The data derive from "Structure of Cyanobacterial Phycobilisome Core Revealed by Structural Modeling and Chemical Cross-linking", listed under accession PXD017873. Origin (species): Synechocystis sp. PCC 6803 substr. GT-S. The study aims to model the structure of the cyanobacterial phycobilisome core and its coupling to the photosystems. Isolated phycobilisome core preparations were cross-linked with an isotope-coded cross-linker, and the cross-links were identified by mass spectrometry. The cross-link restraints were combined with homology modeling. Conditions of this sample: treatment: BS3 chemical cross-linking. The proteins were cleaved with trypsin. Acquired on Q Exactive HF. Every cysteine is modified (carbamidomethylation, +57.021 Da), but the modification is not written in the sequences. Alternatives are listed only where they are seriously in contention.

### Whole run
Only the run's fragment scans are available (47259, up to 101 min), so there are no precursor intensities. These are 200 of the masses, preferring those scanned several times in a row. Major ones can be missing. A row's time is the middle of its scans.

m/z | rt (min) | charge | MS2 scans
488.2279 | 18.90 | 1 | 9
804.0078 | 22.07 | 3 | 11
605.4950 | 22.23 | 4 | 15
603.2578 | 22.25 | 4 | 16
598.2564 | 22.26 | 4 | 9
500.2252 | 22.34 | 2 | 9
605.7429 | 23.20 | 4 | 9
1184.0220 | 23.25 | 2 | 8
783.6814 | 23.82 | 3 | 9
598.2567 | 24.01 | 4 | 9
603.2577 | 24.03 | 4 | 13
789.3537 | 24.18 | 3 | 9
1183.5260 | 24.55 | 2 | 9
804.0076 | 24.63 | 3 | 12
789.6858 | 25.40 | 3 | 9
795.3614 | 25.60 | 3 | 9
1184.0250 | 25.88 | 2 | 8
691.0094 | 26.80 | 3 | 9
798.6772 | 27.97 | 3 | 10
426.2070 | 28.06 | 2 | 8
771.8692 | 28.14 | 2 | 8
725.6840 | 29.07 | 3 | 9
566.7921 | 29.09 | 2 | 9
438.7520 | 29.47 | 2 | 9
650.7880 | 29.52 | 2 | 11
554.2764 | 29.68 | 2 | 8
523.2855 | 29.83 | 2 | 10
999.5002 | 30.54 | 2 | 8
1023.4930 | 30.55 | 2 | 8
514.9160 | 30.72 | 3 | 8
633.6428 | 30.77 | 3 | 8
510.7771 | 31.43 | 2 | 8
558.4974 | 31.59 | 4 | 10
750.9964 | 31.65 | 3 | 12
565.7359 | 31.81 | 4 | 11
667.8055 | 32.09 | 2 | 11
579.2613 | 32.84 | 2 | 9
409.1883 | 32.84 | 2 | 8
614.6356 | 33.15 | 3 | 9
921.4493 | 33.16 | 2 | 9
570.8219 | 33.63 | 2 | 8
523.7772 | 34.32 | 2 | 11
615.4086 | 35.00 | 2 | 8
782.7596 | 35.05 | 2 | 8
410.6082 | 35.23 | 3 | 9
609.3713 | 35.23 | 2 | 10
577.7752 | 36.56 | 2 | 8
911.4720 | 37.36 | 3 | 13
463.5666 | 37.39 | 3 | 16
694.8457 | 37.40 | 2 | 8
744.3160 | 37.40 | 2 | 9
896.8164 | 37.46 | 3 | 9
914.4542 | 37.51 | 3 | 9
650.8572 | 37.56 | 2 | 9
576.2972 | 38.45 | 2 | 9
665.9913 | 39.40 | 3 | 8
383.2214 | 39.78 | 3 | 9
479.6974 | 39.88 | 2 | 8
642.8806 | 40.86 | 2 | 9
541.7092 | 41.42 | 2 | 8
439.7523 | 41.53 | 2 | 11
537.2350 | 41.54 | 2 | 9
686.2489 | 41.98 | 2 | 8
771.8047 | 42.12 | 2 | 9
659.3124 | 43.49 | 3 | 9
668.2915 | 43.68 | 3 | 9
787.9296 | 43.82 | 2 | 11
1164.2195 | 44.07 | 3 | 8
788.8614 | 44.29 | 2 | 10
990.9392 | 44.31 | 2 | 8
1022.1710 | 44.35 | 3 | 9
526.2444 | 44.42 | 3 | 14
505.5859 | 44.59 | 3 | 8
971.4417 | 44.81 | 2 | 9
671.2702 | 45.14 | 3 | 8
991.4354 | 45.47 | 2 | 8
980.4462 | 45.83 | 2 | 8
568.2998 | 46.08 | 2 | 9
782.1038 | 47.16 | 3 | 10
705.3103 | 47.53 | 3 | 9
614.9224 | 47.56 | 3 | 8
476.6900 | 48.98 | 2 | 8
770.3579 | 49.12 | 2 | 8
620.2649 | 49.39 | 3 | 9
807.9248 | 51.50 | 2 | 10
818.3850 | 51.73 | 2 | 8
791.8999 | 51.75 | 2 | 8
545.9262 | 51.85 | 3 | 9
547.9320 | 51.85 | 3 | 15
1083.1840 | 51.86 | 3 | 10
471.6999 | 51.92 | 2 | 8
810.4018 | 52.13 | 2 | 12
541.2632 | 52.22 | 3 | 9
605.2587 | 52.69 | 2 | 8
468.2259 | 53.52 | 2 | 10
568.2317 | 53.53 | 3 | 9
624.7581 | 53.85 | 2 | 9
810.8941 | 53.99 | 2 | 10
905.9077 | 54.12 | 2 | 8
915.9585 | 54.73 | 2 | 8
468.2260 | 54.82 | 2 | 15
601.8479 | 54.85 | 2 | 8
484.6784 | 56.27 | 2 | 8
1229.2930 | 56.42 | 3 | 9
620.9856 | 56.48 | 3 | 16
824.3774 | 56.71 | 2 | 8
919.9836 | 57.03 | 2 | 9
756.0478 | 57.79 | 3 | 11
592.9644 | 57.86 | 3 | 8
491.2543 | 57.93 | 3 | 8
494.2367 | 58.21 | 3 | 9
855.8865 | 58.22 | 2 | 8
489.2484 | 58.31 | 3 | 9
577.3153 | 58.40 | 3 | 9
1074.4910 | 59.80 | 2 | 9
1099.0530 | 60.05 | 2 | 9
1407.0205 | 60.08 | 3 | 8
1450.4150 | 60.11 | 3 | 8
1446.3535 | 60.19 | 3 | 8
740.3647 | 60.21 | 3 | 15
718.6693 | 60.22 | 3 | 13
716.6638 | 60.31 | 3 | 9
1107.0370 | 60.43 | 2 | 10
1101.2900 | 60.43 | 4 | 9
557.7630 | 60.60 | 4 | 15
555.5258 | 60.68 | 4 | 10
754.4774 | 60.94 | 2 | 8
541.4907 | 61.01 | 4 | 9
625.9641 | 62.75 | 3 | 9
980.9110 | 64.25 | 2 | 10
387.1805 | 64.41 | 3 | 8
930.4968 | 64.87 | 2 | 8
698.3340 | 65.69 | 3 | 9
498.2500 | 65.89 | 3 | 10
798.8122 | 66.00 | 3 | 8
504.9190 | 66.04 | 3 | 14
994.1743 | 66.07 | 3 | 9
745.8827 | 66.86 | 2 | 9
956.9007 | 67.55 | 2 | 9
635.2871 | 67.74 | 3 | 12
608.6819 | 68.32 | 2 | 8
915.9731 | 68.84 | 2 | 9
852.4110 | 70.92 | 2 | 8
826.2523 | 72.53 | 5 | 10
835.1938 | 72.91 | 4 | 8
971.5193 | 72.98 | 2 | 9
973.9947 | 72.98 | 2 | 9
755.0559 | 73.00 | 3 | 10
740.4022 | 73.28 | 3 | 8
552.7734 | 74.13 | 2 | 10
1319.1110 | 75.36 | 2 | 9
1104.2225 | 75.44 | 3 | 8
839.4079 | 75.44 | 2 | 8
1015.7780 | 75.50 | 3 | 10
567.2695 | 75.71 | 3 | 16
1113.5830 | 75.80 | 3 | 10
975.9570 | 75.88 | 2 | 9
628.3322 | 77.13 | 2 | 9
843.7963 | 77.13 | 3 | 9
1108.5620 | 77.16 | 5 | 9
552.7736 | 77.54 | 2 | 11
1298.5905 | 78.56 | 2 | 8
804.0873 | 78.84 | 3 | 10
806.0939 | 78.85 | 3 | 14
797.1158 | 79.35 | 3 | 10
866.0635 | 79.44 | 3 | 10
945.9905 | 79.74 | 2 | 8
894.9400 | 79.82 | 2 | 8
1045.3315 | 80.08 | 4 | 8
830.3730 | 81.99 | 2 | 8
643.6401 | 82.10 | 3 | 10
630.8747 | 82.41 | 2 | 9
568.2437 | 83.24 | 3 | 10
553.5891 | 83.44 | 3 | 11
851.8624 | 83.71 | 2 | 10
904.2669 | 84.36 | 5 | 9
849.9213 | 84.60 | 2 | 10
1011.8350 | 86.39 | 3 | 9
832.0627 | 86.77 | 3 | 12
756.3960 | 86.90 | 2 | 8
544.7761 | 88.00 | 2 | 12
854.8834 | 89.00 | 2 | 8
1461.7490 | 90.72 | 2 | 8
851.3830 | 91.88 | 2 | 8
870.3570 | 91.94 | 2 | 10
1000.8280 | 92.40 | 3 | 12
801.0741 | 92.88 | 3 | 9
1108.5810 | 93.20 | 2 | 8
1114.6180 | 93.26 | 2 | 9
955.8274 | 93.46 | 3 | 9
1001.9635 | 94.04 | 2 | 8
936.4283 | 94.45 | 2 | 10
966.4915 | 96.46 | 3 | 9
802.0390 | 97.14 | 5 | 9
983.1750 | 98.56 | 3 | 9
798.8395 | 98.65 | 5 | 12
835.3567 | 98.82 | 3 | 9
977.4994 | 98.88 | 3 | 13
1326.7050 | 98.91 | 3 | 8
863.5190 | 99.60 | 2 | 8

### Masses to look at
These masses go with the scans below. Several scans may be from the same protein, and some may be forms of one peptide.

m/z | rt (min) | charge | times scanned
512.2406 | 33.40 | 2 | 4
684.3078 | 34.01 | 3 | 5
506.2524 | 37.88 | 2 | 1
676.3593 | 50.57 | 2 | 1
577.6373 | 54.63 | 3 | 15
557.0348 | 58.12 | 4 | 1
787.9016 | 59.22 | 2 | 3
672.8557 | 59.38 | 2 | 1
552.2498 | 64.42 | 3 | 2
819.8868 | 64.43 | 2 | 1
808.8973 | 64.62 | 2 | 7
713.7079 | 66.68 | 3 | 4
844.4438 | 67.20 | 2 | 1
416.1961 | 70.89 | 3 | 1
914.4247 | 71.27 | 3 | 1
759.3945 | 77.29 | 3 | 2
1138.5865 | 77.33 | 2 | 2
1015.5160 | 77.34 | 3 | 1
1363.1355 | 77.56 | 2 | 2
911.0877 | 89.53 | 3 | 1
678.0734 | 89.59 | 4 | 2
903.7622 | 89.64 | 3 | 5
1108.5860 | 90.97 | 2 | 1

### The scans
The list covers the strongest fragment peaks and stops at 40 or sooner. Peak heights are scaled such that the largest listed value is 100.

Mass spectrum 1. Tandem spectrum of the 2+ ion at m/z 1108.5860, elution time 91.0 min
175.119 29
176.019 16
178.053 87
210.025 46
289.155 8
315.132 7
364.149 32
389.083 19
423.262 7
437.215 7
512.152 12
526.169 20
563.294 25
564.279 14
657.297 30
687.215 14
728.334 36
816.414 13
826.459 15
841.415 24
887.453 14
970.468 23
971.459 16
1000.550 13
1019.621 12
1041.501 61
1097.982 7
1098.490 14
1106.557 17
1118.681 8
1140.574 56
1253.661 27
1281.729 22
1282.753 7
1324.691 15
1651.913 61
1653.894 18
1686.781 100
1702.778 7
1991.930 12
Interpretation: none found

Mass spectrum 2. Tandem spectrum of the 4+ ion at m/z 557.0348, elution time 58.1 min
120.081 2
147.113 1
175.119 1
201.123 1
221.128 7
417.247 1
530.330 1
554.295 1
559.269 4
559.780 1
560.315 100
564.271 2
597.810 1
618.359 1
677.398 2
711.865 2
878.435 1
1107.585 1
Interpretation: NWLKQDYAVSPEELLLER, carrying a sodium ion in place of a proton (+21.982 Da) at an undetermined site
Estimated probability: 40%
Source protein: Catalase-peroxidase (katG, P73911), if the peptide is right
Peak assignments: 175.12: y_1; 417.25: y_3; 530.33: y_4; 1107.59: y_9; 554.30: y_9 2+; 559.78: b_9 2+; 711.87: y_12-H2O 2+

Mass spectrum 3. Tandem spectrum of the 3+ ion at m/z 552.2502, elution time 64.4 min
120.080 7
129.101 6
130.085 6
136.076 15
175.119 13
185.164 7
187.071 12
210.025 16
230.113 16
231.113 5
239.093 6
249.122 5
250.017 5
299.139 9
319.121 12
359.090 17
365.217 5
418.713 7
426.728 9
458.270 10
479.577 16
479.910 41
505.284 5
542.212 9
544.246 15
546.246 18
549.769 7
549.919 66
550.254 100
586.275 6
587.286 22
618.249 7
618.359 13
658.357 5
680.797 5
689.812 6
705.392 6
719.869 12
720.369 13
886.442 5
Interpretation: EFIEGLGTSELYMK, carrying a calcium ion in place of two protons (+37.947 Da) at an undetermined site
Estimated probability: 35%
Source protein: Phycobiliprotein ApcE (apcE, Q55544), if the peptide is right
Peak assignments: 549.77: y_10 2+; 689.81: y_12 2+; 129.10: y_1-H2O; 130.09: y_1-NH3; 680.80: y_12-H2O 2+; 249.12: a_2; 546.25: prec-H2O 3+; 120.08: imm F; 136.08: imm Y

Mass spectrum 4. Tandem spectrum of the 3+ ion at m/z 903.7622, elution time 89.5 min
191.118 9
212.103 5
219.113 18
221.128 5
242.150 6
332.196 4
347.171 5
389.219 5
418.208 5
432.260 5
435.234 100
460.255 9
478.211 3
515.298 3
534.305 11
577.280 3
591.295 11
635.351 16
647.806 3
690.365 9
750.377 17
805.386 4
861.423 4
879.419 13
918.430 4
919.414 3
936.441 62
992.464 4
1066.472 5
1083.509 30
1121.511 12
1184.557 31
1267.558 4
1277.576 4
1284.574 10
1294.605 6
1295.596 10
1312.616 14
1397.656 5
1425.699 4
Interpretation: AFIGAMVNGMEYLQTFGEDTVPYR
Estimated probability: 99%
Source protein: Phycobiliprotein ApcE (apcE, Q55544)
Peak assignments: 435.23: y_3; 534.31: y_4; 635.35: y_5; 750.38: y_6; 879.42: y_7; 936.44: y_8; 1083.51: y_9; 1184.56: y_10; 1312.62: y_11; 1425.70: y_12; 219.11: b_2; 332.20: b_3; 389.22: b_4; 460.26: b_5; 591.30: b_6; 690.37: b_7; 861.42: b_9; 992.46: b_10; 1121.51: b_11; 1284.57: b_12; 1397.66: b_13; 418.21: y_3-NH3; 918.43: y_8-H2O; 919.41: y_8-NH3; 1294.61: y_11-H2O; 1295.60: y_11-NH3; 647.81: y_11-H2O 2+; 1267.56: b_12-NH3; 191.12: a_2; 432.26: a_5; 242.15: internal-LQ

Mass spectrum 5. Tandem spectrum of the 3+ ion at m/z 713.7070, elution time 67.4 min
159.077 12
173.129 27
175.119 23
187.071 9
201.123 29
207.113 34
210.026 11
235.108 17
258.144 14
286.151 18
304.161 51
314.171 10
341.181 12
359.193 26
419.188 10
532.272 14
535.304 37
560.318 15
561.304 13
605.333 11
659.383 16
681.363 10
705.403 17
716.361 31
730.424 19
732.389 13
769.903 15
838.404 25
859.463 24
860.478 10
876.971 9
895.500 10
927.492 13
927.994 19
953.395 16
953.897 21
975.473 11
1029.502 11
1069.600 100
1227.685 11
Interpretation: unknown
A peptide near this m/z would explain some peaks: SLGTPIEAVAQSVR/2 at m/z 714.39, with 175.12: y_1; 201.12: b_2; 258.14: b_3; 359.19: b_4; 560.32: y_5; 659.38: y_6; 730.42: y_7; 859.46: y_8; 1069.60: y_10

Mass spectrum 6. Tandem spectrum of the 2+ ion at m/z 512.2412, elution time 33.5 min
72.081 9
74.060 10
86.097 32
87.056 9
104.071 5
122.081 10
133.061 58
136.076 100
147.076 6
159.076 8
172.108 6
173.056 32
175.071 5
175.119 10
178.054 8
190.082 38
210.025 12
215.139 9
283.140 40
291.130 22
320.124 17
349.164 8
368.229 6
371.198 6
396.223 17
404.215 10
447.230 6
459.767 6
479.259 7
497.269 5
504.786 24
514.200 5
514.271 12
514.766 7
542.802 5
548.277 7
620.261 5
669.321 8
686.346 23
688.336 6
Interpretation: no peptide assigned

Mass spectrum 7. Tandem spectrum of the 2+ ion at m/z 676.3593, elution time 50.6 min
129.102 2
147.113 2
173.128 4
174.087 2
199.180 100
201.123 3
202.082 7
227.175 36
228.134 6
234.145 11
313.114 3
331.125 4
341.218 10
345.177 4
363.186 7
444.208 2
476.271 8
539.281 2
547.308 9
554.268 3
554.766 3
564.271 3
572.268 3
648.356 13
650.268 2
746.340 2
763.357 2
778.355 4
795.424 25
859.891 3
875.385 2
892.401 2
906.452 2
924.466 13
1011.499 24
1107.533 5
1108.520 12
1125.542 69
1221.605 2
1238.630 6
Interpretation: IINSEFTALESK
Estimated probability: 99%
Source protein: Phycobiliprotein ApcE (apcE, Q55544)
Peak assignments: 147.11: y_1; 234.15: y_2; 363.19: y_3; 476.27: y_4; 547.31: y_5; 648.36: y_6; 795.42: y_7; 924.47: y_8; 1011.50: y_9; 1125.54: y_10; 1238.63: y_11; 227.18: b_2; 341.22: b_3; 129.10: y_1-H2O; 345.18: y_3-H2O; 906.45: y_8-H2O; 1107.53: y_10-H2O; 1108.52: y_10-NH3; 554.27: y_10-H2O 2+; 554.77: y_10-NH3 2+; 1221.61: y_11-NH3; 539.28: b_5-H2O; 199.18: a_2; 174.09: internal-NS-CO; 202.08: internal-NS; 228.13: internal-IN; 313.11: internal-NSE-H2O; 331.13: internal-NSE; 444.21: internal-INSE

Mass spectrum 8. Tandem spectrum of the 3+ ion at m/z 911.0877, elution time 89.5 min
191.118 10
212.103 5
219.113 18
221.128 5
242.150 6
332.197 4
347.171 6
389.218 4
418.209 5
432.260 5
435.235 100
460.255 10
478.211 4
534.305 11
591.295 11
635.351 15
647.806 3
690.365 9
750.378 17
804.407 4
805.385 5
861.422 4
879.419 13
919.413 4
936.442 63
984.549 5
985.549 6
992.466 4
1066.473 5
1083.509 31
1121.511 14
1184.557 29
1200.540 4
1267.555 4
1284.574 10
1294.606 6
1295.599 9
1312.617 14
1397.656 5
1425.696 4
Relative to scan 4, the neutral mass is about 21.98 Da heavier. The peaks in common include that scan's y_5, y_6, y_7, y_8, y_9, y_10, y_11 and y_12.
Interpretation: AFIGAMVNGMEYLQTFGEDTVPYR with a sodium ion in place of a proton (+21.982 Da); the site is not settled
Estimated probability: 90%
Source protein: Phycobiliprotein ApcE (apcE, Q55544)
Peak assignments: 435.24: y_3; 534.31: y_4; 635.35: y_5; 750.38: y_6; 879.42: y_7; 936.44: y_8; 1083.51: y_9; 1184.56: y_10; 1312.62: y_11; 1425.70: y_12; 1200.54: y_21 2+; 219.11: b_2; 332.20: b_3; 389.22: b_4; 460.26: b_5; 591.30: b_6; 690.37: b_7; 804.41: b_8; 861.42: b_9; 992.47: b_10; 418.21: y_3-NH3; 919.41: y_8-NH3; 1294.61: y_11-H2O; 1295.60: y_11-NH3; 647.81: y_11-H2O 2+; 191.12: a_2; 432.26: a_5; 242.15: internal-LQ

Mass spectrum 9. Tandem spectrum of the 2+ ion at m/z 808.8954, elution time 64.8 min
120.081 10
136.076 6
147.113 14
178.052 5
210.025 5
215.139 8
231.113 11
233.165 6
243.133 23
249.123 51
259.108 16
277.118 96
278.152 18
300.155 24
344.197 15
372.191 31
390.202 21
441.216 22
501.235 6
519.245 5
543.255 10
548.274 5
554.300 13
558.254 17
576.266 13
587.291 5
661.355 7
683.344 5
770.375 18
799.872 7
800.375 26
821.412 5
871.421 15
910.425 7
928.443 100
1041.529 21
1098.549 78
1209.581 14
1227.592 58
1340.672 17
Interpretation: EFIEGLGTSELYMK
Estimated probability: 99%
Source protein: Phycobiliprotein ApcE (apcE, Q55544)
Peak assignments: 147.11: y_1; 278.15: y_2; 441.22: y_3; 554.30: y_4; 683.34: y_5; 770.38: y_6; 871.42: y_7; 928.44: y_8; 1041.53: y_9; 1098.55: y_10; 1227.59: y_11; 1340.67: y_12; 277.12: b_2; 390.20: b_3; 519.25: b_4; 576.27: b_5; 910.43: y_8-H2O; 1209.58: y_11-H2O; 259.11: b_2-H2O; 372.19: b_3-H2O; 501.24: b_4-H2O; 558.25: b_5-H2O; 249.12: a_2; 548.27: a_5; 215.14: internal-IE-CO; 243.13: internal-IE; 300.16: internal-IEG; 120.08: imm F; 136.08: imm Y

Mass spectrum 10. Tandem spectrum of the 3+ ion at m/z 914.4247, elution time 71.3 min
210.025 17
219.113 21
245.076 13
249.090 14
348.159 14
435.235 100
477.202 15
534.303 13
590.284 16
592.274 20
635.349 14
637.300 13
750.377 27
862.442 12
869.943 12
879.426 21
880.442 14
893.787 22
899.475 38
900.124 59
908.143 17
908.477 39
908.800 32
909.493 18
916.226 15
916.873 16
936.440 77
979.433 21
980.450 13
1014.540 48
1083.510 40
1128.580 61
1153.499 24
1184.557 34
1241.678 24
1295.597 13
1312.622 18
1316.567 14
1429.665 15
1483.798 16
Against scan 4, this peptide measures about 31.99 Da heavier. Recurring here: scan 4's y_4, y_5, y_6, y_7, y_8, y_9, y_10 and y_11. Moved by the same mass: scan 4's b_11 to 1153.50, b_12 to 1316.57, b_13 to 1429.67.
Interpretation: AFIGAM[Oxidation]VNGM[Oxidation]EYLQTFGEDTVPYR
Estimated probability: 99%
Source protein: Phycobiliprotein ApcE (apcE, Q55544)
Peak assignments: 435.24: y_3; 534.30: y_4; 635.35: y_5; 750.38: y_6; 879.43: y_7; 936.44: y_8; 1083.51: y_9; 1184.56: y_10; 1312.62: y_11; 219.11: b_2; 1153.50: b_11; 1316.57: b_12; 1429.67: b_13; 1295.60: y_11-NH3; 245.08: internal-ED

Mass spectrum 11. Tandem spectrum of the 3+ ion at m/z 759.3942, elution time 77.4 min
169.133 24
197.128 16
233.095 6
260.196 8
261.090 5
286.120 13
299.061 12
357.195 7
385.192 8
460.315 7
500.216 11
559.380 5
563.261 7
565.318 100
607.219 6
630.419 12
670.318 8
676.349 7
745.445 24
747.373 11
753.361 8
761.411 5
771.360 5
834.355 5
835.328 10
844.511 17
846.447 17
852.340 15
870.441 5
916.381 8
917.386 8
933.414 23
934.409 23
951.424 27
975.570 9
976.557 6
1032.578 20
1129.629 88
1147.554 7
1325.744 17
Interpretation: EMYNSLNVPVPGMVDAVTVLK
Estimated probability: 99%
Source protein: Allophycocyanin subunit alpha-B (apcD, P72870)
Peak assignments: 260.20: y_2; 460.32: y_4; 559.38: y_5; 630.42: y_6; 745.45: y_7; 844.51: y_8; 1032.58: y_10; 1129.63: y_11; 565.32: y_11 2+; 1325.74: y_13; 261.09: b_2; 951.42: b_8; 1147.55: b_10; 761.41: y_15-NH3 2+; 607.22: b_5-H2O; 834.36: b_7-H2O; 835.33: b_7-NH3; 933.41: b_8-H2O; 934.41: b_8-NH3; 233.10: a_2; 169.13: internal-VP-CO; 197.13: internal-VP; 286.12: internal-PGM; 385.19: internal-VPGM; 500.22: internal-PGMVD

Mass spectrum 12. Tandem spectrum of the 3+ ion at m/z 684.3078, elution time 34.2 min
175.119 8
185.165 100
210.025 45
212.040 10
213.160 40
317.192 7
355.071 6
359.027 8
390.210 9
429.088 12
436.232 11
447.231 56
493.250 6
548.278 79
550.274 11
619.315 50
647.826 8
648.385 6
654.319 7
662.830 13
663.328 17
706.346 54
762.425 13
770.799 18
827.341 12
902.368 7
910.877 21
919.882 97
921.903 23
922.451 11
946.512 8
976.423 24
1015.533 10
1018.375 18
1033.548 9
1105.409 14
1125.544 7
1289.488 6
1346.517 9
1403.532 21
Interpretation: no reliable match

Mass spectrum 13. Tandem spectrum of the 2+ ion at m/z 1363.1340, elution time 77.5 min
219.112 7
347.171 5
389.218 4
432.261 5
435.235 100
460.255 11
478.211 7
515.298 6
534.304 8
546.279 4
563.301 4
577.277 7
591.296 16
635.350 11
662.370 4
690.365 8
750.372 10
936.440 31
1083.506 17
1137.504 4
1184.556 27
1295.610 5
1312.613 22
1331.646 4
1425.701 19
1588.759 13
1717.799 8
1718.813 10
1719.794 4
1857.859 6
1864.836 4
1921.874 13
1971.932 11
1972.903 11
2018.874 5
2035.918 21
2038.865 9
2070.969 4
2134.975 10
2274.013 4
Against scan 10, this peptide measures about 16.00 Da lighter. Recurring here: scan 10's y_3, y_4, y_5, y_6, y_8, y_9, y_10 and y_11. Moved by the same mass: scan 10's b_11 to 1137.50.
Interpretation: AFIGAMVNGM[Oxidation]EYLQTFGEDTVPYR
Estimated probability: 99%
Source protein: Phycobiliprotein ApcE (apcE, Q55544)
Peak assignments: 435.24: y_3; 534.30: y_4; 635.35: y_5; 750.37: y_6; 936.44: y_8; 1083.51: y_9; 1184.56: y_10; 1312.61: y_11; 1425.70: y_12; 1588.76: y_13; 1717.80: y_14; 1864.84: y_15; 1921.87: y_16; 2035.92: y_17; 2134.98: y_18; 219.11: b_2; 389.22: b_4; 460.26: b_5; 591.30: b_6; 690.37: b_7; 1137.50: b_11; 1857.86: y_16-CH4SO; 2018.87: y_17-NH3; 2070.97: y_18-CH4SO; 2274.01: b_21-NH3; 432.26: a_5; 563.30: a_6; 662.37: a_7; 1718.81: y_14 iso1

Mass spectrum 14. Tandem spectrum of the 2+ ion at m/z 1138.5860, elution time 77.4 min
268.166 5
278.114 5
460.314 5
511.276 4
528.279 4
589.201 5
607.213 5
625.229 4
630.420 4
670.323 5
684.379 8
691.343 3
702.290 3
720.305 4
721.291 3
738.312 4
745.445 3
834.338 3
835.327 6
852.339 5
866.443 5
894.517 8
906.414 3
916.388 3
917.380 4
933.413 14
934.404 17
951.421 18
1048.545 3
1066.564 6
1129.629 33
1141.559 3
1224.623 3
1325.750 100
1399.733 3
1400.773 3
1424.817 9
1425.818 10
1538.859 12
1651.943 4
The same neutral mass as scan 11, in a different charge state and at about the same time. Shared peaks include that scan's b_8, y_4, y_6, y_7, y_11 and y_13.
Interpretation: EMYNSLNVPVPGMVDAVTVLK
Estimated probability: 90%
Source protein: Allophycocyanin subunit alpha-B (apcD, P72870)
Peak assignments: 460.31: y_4; 630.42: y_6; 745.45: y_7; 1129.63: y_11; 1325.75: y_13; 1424.82: y_14; 1538.86: y_15; 1651.94: y_16; 625.23: b_5; 738.31: b_6; 951.42: b_8; 607.21: b_5-H2O; 720.31: b_6-H2O; 721.29: b_6-NH3; 834.34: b_7-H2O; 835.33: b_7-NH3; 933.41: b_8-H2O; 934.40: b_8-NH3; 278.11: internal-YN; 1425.82: y_14 iso1

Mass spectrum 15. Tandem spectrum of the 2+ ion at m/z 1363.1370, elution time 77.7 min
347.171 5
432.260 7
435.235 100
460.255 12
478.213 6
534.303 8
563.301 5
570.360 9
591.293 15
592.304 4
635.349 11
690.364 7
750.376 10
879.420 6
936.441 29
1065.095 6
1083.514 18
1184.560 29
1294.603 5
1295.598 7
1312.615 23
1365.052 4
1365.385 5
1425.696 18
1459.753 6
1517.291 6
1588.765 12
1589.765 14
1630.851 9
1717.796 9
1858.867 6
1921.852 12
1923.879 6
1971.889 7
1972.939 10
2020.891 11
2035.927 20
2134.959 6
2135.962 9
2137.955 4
Same precursor as scan 13 and at about the same time. Shared peaks include scan 13's y_10, y_11, y_12, y_13, y_14, y_16, y_17 and y_18.
Interpretation: AFIGAMVNGM[Oxidation]EYLQTFGEDTVPYR
Estimated probability: 99%
Source protein: Phycobiliprotein ApcE (apcE, Q55544)
Peak assignments: 435.24: y_3; 534.30: y_4; 635.35: y_5; 750.38: y_6; 879.42: y_7; 936.44: y_8; 1083.51: y_9; 1184.56: y_10; 1312.62: y_11; 1425.70: y_12; 1588.77: y_13; 1717.80: y_14; 1921.85: y_16; 2035.93: y_17; 2134.96: y_18; 460.26: b_5; 591.29: b_6; 690.36: b_7; 1294.60: y_11-H2O; 1295.60: y_11-NH3; 432.26: a_5; 563.30: a_6; 1589.77: y_13 iso1; 2135.96: y_18 iso1

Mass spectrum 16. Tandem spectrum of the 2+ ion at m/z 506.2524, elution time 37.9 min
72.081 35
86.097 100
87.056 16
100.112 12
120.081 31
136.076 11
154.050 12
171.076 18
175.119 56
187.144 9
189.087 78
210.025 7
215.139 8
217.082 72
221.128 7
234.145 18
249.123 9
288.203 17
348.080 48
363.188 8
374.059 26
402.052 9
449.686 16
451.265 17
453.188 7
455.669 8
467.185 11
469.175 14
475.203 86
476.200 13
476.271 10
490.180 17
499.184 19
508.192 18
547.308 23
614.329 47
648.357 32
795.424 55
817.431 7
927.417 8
Against scan 7, this peptide measures about 340.21 Da lighter. The peaks in common include that scan's y_2, y_3, y_4, y_5, y_6 and y_7.
Interpretation: SEFTALESK
Estimated probability: 99%
Source protein: Phycobiliprotein ApcE (apcE, Q55544)
Peak assignments: 234.15: y_2; 363.19: y_3; 476.27: y_4; 547.31: y_5; 648.36: y_6; 795.42: y_7; 217.08: b_2; 189.09: a_2; 221.13: internal-FT-CO; 249.12: internal-FT; 86.10: imm L/I; 120.08: imm F

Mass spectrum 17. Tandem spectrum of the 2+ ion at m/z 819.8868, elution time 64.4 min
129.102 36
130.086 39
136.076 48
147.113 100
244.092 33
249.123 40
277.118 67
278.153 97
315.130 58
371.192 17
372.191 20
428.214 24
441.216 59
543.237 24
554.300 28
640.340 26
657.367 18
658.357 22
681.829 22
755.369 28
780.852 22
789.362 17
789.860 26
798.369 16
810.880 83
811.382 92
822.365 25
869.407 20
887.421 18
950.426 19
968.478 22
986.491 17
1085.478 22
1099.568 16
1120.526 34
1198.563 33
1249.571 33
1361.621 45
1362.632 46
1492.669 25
Against scan 9, the neutral mass is about 21.98 Da heavier. Shared peaks include that scan's b_2, y_1, y_2, y_3 and y_4. Shifted by that mass: scan 9's y_8 to 950.43, y_10 to 1120.53, y_11 to 1249.57.
Interpretation: EFIEGLGTSELYMK, carrying a sodium ion in place of a proton (+21.982 Da) at an undetermined site
Estimated probability: 90%
Source protein: Phycobiliprotein ApcE (apcE, Q55544)
Peak assignments: 147.11: y_1; 278.15: y_2; 441.22: y_3; 554.30: y_4; 950.43: y_8; 1120.53: y_10; 1249.57: y_11; 681.83: y_12 2+; 755.37: y_13 2+; 277.12: b_2; 1085.48: b_10; 1198.56: b_11; 1361.62: b_12; 1492.67: b_13; 129.10: y_1-H2O; 130.09: y_1-NH3; 372.19: b_3-H2O; 249.12: a_2; 810.88: prec-H2O 2+; 811.38: prec-NH3 2+; 136.08: imm Y; 1362.63: b_12 iso1

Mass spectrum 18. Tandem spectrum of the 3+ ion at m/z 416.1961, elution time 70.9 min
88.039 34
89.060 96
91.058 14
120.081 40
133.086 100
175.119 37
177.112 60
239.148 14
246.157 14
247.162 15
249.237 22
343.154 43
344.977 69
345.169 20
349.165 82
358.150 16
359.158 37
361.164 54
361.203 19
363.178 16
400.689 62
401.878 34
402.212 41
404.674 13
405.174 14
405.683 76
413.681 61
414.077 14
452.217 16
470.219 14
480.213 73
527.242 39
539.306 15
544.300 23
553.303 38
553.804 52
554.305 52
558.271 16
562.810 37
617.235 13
Interpretation: no confident match

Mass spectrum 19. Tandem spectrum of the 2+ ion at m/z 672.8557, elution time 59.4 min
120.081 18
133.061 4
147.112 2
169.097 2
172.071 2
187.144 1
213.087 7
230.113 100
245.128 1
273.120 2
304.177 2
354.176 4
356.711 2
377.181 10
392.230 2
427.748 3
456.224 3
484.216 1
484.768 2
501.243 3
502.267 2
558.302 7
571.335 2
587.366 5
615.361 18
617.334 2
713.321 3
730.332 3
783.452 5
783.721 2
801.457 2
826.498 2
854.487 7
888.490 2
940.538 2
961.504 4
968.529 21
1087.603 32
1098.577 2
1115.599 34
Interpretation: RFPTLPAANFPN
Estimated probability: 99%
Source protein: Phycobiliprotein ApcE (apcE, Q55544)
Peak assignments: 133.06: y_1; 230.11: y_2; 377.18: y_3; 304.18: b_2; 615.36: b_5; 356.71: b_6 2+; 783.45: b_7; 392.23: b_7 2+; 854.49: b_8; 427.75: b_8 2+; 968.53: b_9; 484.77: b_9 2+; 1115.60: b_10; 558.30: b_10 2+; 213.09: y_2-NH3; 713.32: y_7-NH3; 1098.58: b_10-NH3; 587.37: a_5; 940.54: a_9; 1087.60: a_10; 169.10: internal-PA; 245.13: internal-FP; 354.18: internal-PAAN; 501.24: internal-PAANF; 120.08: imm F

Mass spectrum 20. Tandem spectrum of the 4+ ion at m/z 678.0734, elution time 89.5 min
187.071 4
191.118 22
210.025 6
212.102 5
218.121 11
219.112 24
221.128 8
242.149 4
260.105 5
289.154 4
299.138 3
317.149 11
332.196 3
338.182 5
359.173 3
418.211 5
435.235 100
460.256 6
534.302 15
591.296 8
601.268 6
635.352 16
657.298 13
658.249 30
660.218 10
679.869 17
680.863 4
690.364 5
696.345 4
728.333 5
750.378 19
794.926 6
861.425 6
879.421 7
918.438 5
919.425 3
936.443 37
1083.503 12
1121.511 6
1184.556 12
Same neutral mass as scan 4, at another charge and at about the same time. Shared peaks include that scan's y_3, y_4, y_5, y_6, y_7, y_8, y_9 and y_10.
Interpretation: AFIGAMVNGMEYLQTFGEDTVPYR
Estimated probability: 99%
Source protein: Phycobiliprotein ApcE (apcE, Q55544)
Peak assignments: 338.18: y_2; 435.24: y_3; 218.12: y_3 2+; 534.30: y_4; 635.35: y_5; 750.38: y_6; 879.42: y_7; 936.44: y_8; 1083.50: y_9; 1184.56: y_10; 219.11: b_2; 332.20: b_3; 460.26: b_5; 591.30: b_6; 690.36: b_7; 861.43: b_9; 1121.51: b_11; 418.21: y_3-NH3; 918.44: y_8-H2O; 191.12: a_2; 187.07: internal-GE; 242.15: internal-LQ; 260.11: internal-GAM; 359.17: internal-GAMV

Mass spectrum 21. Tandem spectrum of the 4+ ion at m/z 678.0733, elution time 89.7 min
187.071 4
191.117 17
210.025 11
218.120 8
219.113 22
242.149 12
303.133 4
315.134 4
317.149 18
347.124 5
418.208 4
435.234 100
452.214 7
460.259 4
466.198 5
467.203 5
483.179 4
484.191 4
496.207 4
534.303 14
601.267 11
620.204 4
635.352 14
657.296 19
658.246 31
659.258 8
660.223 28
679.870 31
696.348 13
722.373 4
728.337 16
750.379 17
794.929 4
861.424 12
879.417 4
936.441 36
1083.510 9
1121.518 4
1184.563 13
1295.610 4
Same precursor as scan 20 and at about the same time. The peaks in common include scan 20's y_3 2+, y_4, y_5, y_6, y_7, y_8, y_9 and y_10.
Interpretation: AFIGAMVNGMEYLQTFGEDTVPYR
Estimated probability: 99%
Source protein: Phycobiliprotein ApcE (apcE, Q55544)
Peak assignments: 435.23: y_3; 218.12: y_3 2+; 534.30: y_4; 635.35: y_5; 750.38: y_6; 879.42: y_7; 936.44: y_8; 1083.51: y_9; 1184.56: y_10; 219.11: b_2; 460.26: b_5; 861.42: b_9; 1121.52: b_11; 418.21: y_3-NH3; 191.12: a_2; 187.07: internal-GE; 242.15: internal-LQ

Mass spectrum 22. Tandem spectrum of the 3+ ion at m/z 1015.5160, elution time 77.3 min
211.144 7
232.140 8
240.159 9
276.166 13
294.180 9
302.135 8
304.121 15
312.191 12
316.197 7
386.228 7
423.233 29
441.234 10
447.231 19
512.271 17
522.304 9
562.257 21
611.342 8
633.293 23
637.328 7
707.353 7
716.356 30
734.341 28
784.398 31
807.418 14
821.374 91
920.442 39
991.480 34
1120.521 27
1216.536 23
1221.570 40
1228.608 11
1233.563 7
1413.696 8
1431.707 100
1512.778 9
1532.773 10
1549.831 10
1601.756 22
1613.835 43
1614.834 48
Interpretation: unknown

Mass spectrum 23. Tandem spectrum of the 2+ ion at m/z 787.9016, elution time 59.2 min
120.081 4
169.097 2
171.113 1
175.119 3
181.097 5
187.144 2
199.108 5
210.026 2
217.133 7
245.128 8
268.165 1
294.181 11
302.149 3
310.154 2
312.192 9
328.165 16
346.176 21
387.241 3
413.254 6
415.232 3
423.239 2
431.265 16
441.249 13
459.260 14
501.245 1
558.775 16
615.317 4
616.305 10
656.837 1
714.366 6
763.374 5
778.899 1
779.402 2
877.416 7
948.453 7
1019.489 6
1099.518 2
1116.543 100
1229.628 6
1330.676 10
Interpretation: FPTLPAANFPNTER
Estimated probability: 99%
Source protein: Phycobiliprotein ApcE (apcE, Q55544)
Peak assignments: 175.12: y_1; 616.31: y_5; 763.37: y_6; 877.42: y_7; 948.45: y_8; 1019.49: y_9; 1116.54: y_10; 558.78: y_10 2+; 1229.63: y_11; 615.32: y_11 2+; 1330.68: y_12; 714.37: y_13 2+; 245.13: b_2; 346.18: b_3; 459.26: b_4; 501.25: y_4-H2O; 1099.52: y_10-NH3; 656.84: y_12-H2O 2+; 328.17: b_3-H2O; 441.25: b_4-H2O; 217.13: a_2; 431.27: a_4; 778.90: prec-H2O 2+; 169.10: internal-PA; 171.11: internal-PT-CO; 181.10: internal-PT-H2O; 199.11: internal-PT; 294.18: internal-PTL-H2O; 312.19: internal-PTL; 120.08: imm F; 779.40: prec-H2O 2+ iso1

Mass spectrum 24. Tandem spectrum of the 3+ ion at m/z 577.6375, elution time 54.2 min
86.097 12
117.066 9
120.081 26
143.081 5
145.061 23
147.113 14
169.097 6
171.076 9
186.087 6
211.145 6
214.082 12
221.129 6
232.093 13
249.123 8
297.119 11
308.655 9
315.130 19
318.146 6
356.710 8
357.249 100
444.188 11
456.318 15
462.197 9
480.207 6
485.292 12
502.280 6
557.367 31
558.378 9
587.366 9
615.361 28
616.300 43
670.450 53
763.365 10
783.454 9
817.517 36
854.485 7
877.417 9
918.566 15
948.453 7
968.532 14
Compared with scan 23, this peptide measures about 156.10 Da heavier. Recurring here: that scan's y_5, y_6, y_7 and y_8. Shifted by that mass: that scan's b_3 to 502.28 (b_4 here), b_4 to 615.36 (b_5 here).
Interpretation: RFPTLPAANFPNTER
Estimated probability: 99%
Source protein: Phycobiliprotein ApcE (apcE, Q55544)
Peak assignments: 616.30: y_5; 308.66: y_5 2+; 763.37: y_6; 877.42: y_7; 948.45: y_8; 502.28: b_4; 615.36: b_5; 356.71: b_6 2+; 783.45: b_7; 854.49: b_8; 968.53: b_9; 587.37: a_5; 86.10: imm L/I; 120.08: imm F

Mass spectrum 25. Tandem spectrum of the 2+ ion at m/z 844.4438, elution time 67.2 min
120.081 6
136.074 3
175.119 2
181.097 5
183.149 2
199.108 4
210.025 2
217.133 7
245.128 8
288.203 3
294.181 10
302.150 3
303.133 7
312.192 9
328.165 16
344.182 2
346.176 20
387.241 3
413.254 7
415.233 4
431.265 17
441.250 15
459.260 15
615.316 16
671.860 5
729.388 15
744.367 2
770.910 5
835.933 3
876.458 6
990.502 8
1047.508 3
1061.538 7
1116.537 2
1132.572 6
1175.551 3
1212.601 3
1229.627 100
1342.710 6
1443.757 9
Relative to scan 23, the neutral mass is about 113.08 Da heavier. Recurring here: that scan's b_2, b_3 and b_4. Moved by the same mass: that scan's y_1 to 288.20 (y_2 here), y_5 to 729.39 (y_6 here), y_6 to 876.46 (y_7 here), y_7 to 990.50 (y_8 here), y_8 to 1061.54 (y_9 here).
Interpretation: FPTLPAANFPNTERL
Estimated probability: 99%
Source protein: Phycobiliprotein ApcE (apcE, Q55544)
Peak assignments: 288.20: y_2; 729.39: y_6; 876.46: y_7; 990.50: y_8; 1061.54: y_9; 1132.57: y_10; 1229.63: y_11; 615.32: y_11 2+; 1342.71: y_12; 671.86: y_12 2+; 1443.76: y_13; 770.91: y_14 2+; 245.13: b_2; 346.18: b_3; 459.26: b_4; 1212.60: y_11-NH3; 328.17: b_3-H2O; 441.25: b_4-H2O; 217.13: a_2; 431.27: a_4; 835.93: prec-NH3 2+; 181.10: internal-PT-H2O; 199.11: internal-PT; 294.18: internal-PTL-H2O; 312.19: internal-PTL; 120.08: imm F

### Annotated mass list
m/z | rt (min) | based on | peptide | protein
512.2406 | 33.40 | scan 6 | unlabelled | -
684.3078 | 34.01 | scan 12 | unlabelled | -
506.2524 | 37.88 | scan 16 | SEFTALESK | apcE
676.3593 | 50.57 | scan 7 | IINSEFTALESK | apcE
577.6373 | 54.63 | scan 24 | RFPTLPAANFPNTER | apcE
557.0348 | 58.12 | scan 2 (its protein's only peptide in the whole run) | NWLKQDYAVSPEELLLER + a sodium ion in place of a proton (+21.982 Da) (site open) (only a guess) | katG, if the peptide is right (rests on one peptide)
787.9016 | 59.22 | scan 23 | FPTLPAANFPNTER | apcE
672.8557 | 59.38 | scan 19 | RFPTLPAANFPN | apcE
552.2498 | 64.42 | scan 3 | EFIEGLGTSELYMK, carrying a calcium ion in place of two protons (+37.947 Da) at an undetermined site (only a guess) | apcE, if the peptide is right
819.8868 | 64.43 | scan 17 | EFIEGLGTSELYMK with a sodium ion in place of a proton (+21.982 Da) (unlocalised) | apcE
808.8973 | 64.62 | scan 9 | EFIEGLGTSELYMK | apcE
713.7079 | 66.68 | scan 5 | unlabelled | -
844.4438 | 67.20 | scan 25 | FPTLPAANFPNTERL | apcE
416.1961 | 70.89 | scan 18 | unlabelled | -
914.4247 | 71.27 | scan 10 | AFIGAM[Oxidation]VNGM[Oxidation]EYLQTFGEDTVPYR | apcE
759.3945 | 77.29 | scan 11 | EMYNSLNVPVPGMVDAVTVLK | apcD
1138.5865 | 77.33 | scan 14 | EMYNSLNVPVPGMVDAVTVLK | apcD
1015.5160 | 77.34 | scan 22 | unlabelled | -
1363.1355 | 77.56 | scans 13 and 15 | AFIGAMVNGM[Oxidation]EYLQTFGEDTVPYR | apcE
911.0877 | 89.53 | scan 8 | AFIGAMVNGMEYLQTFGEDTVPYR with a sodium ion in place of a proton (+21.982 Da); the site is not settled | apcE
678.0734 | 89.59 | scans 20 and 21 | AFIGAMVNGMEYLQTFGEDTVPYR | apcE
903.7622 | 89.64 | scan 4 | AFIGAMVNGMEYLQTFGEDTVPYR | apcE
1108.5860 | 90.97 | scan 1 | unlabelled | -

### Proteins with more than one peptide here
- Scans 4, 7, 8, 9, 10, 13, 15, 16, 17, 19, 20, 21, 23, 24 and 25: 8 peptides of Phycobiliprotein ApcE (apcE, Q55544). These scans cover residues 755-766, 776-789 and 833-872 of its 896 residues. Scan 3 may belong here too.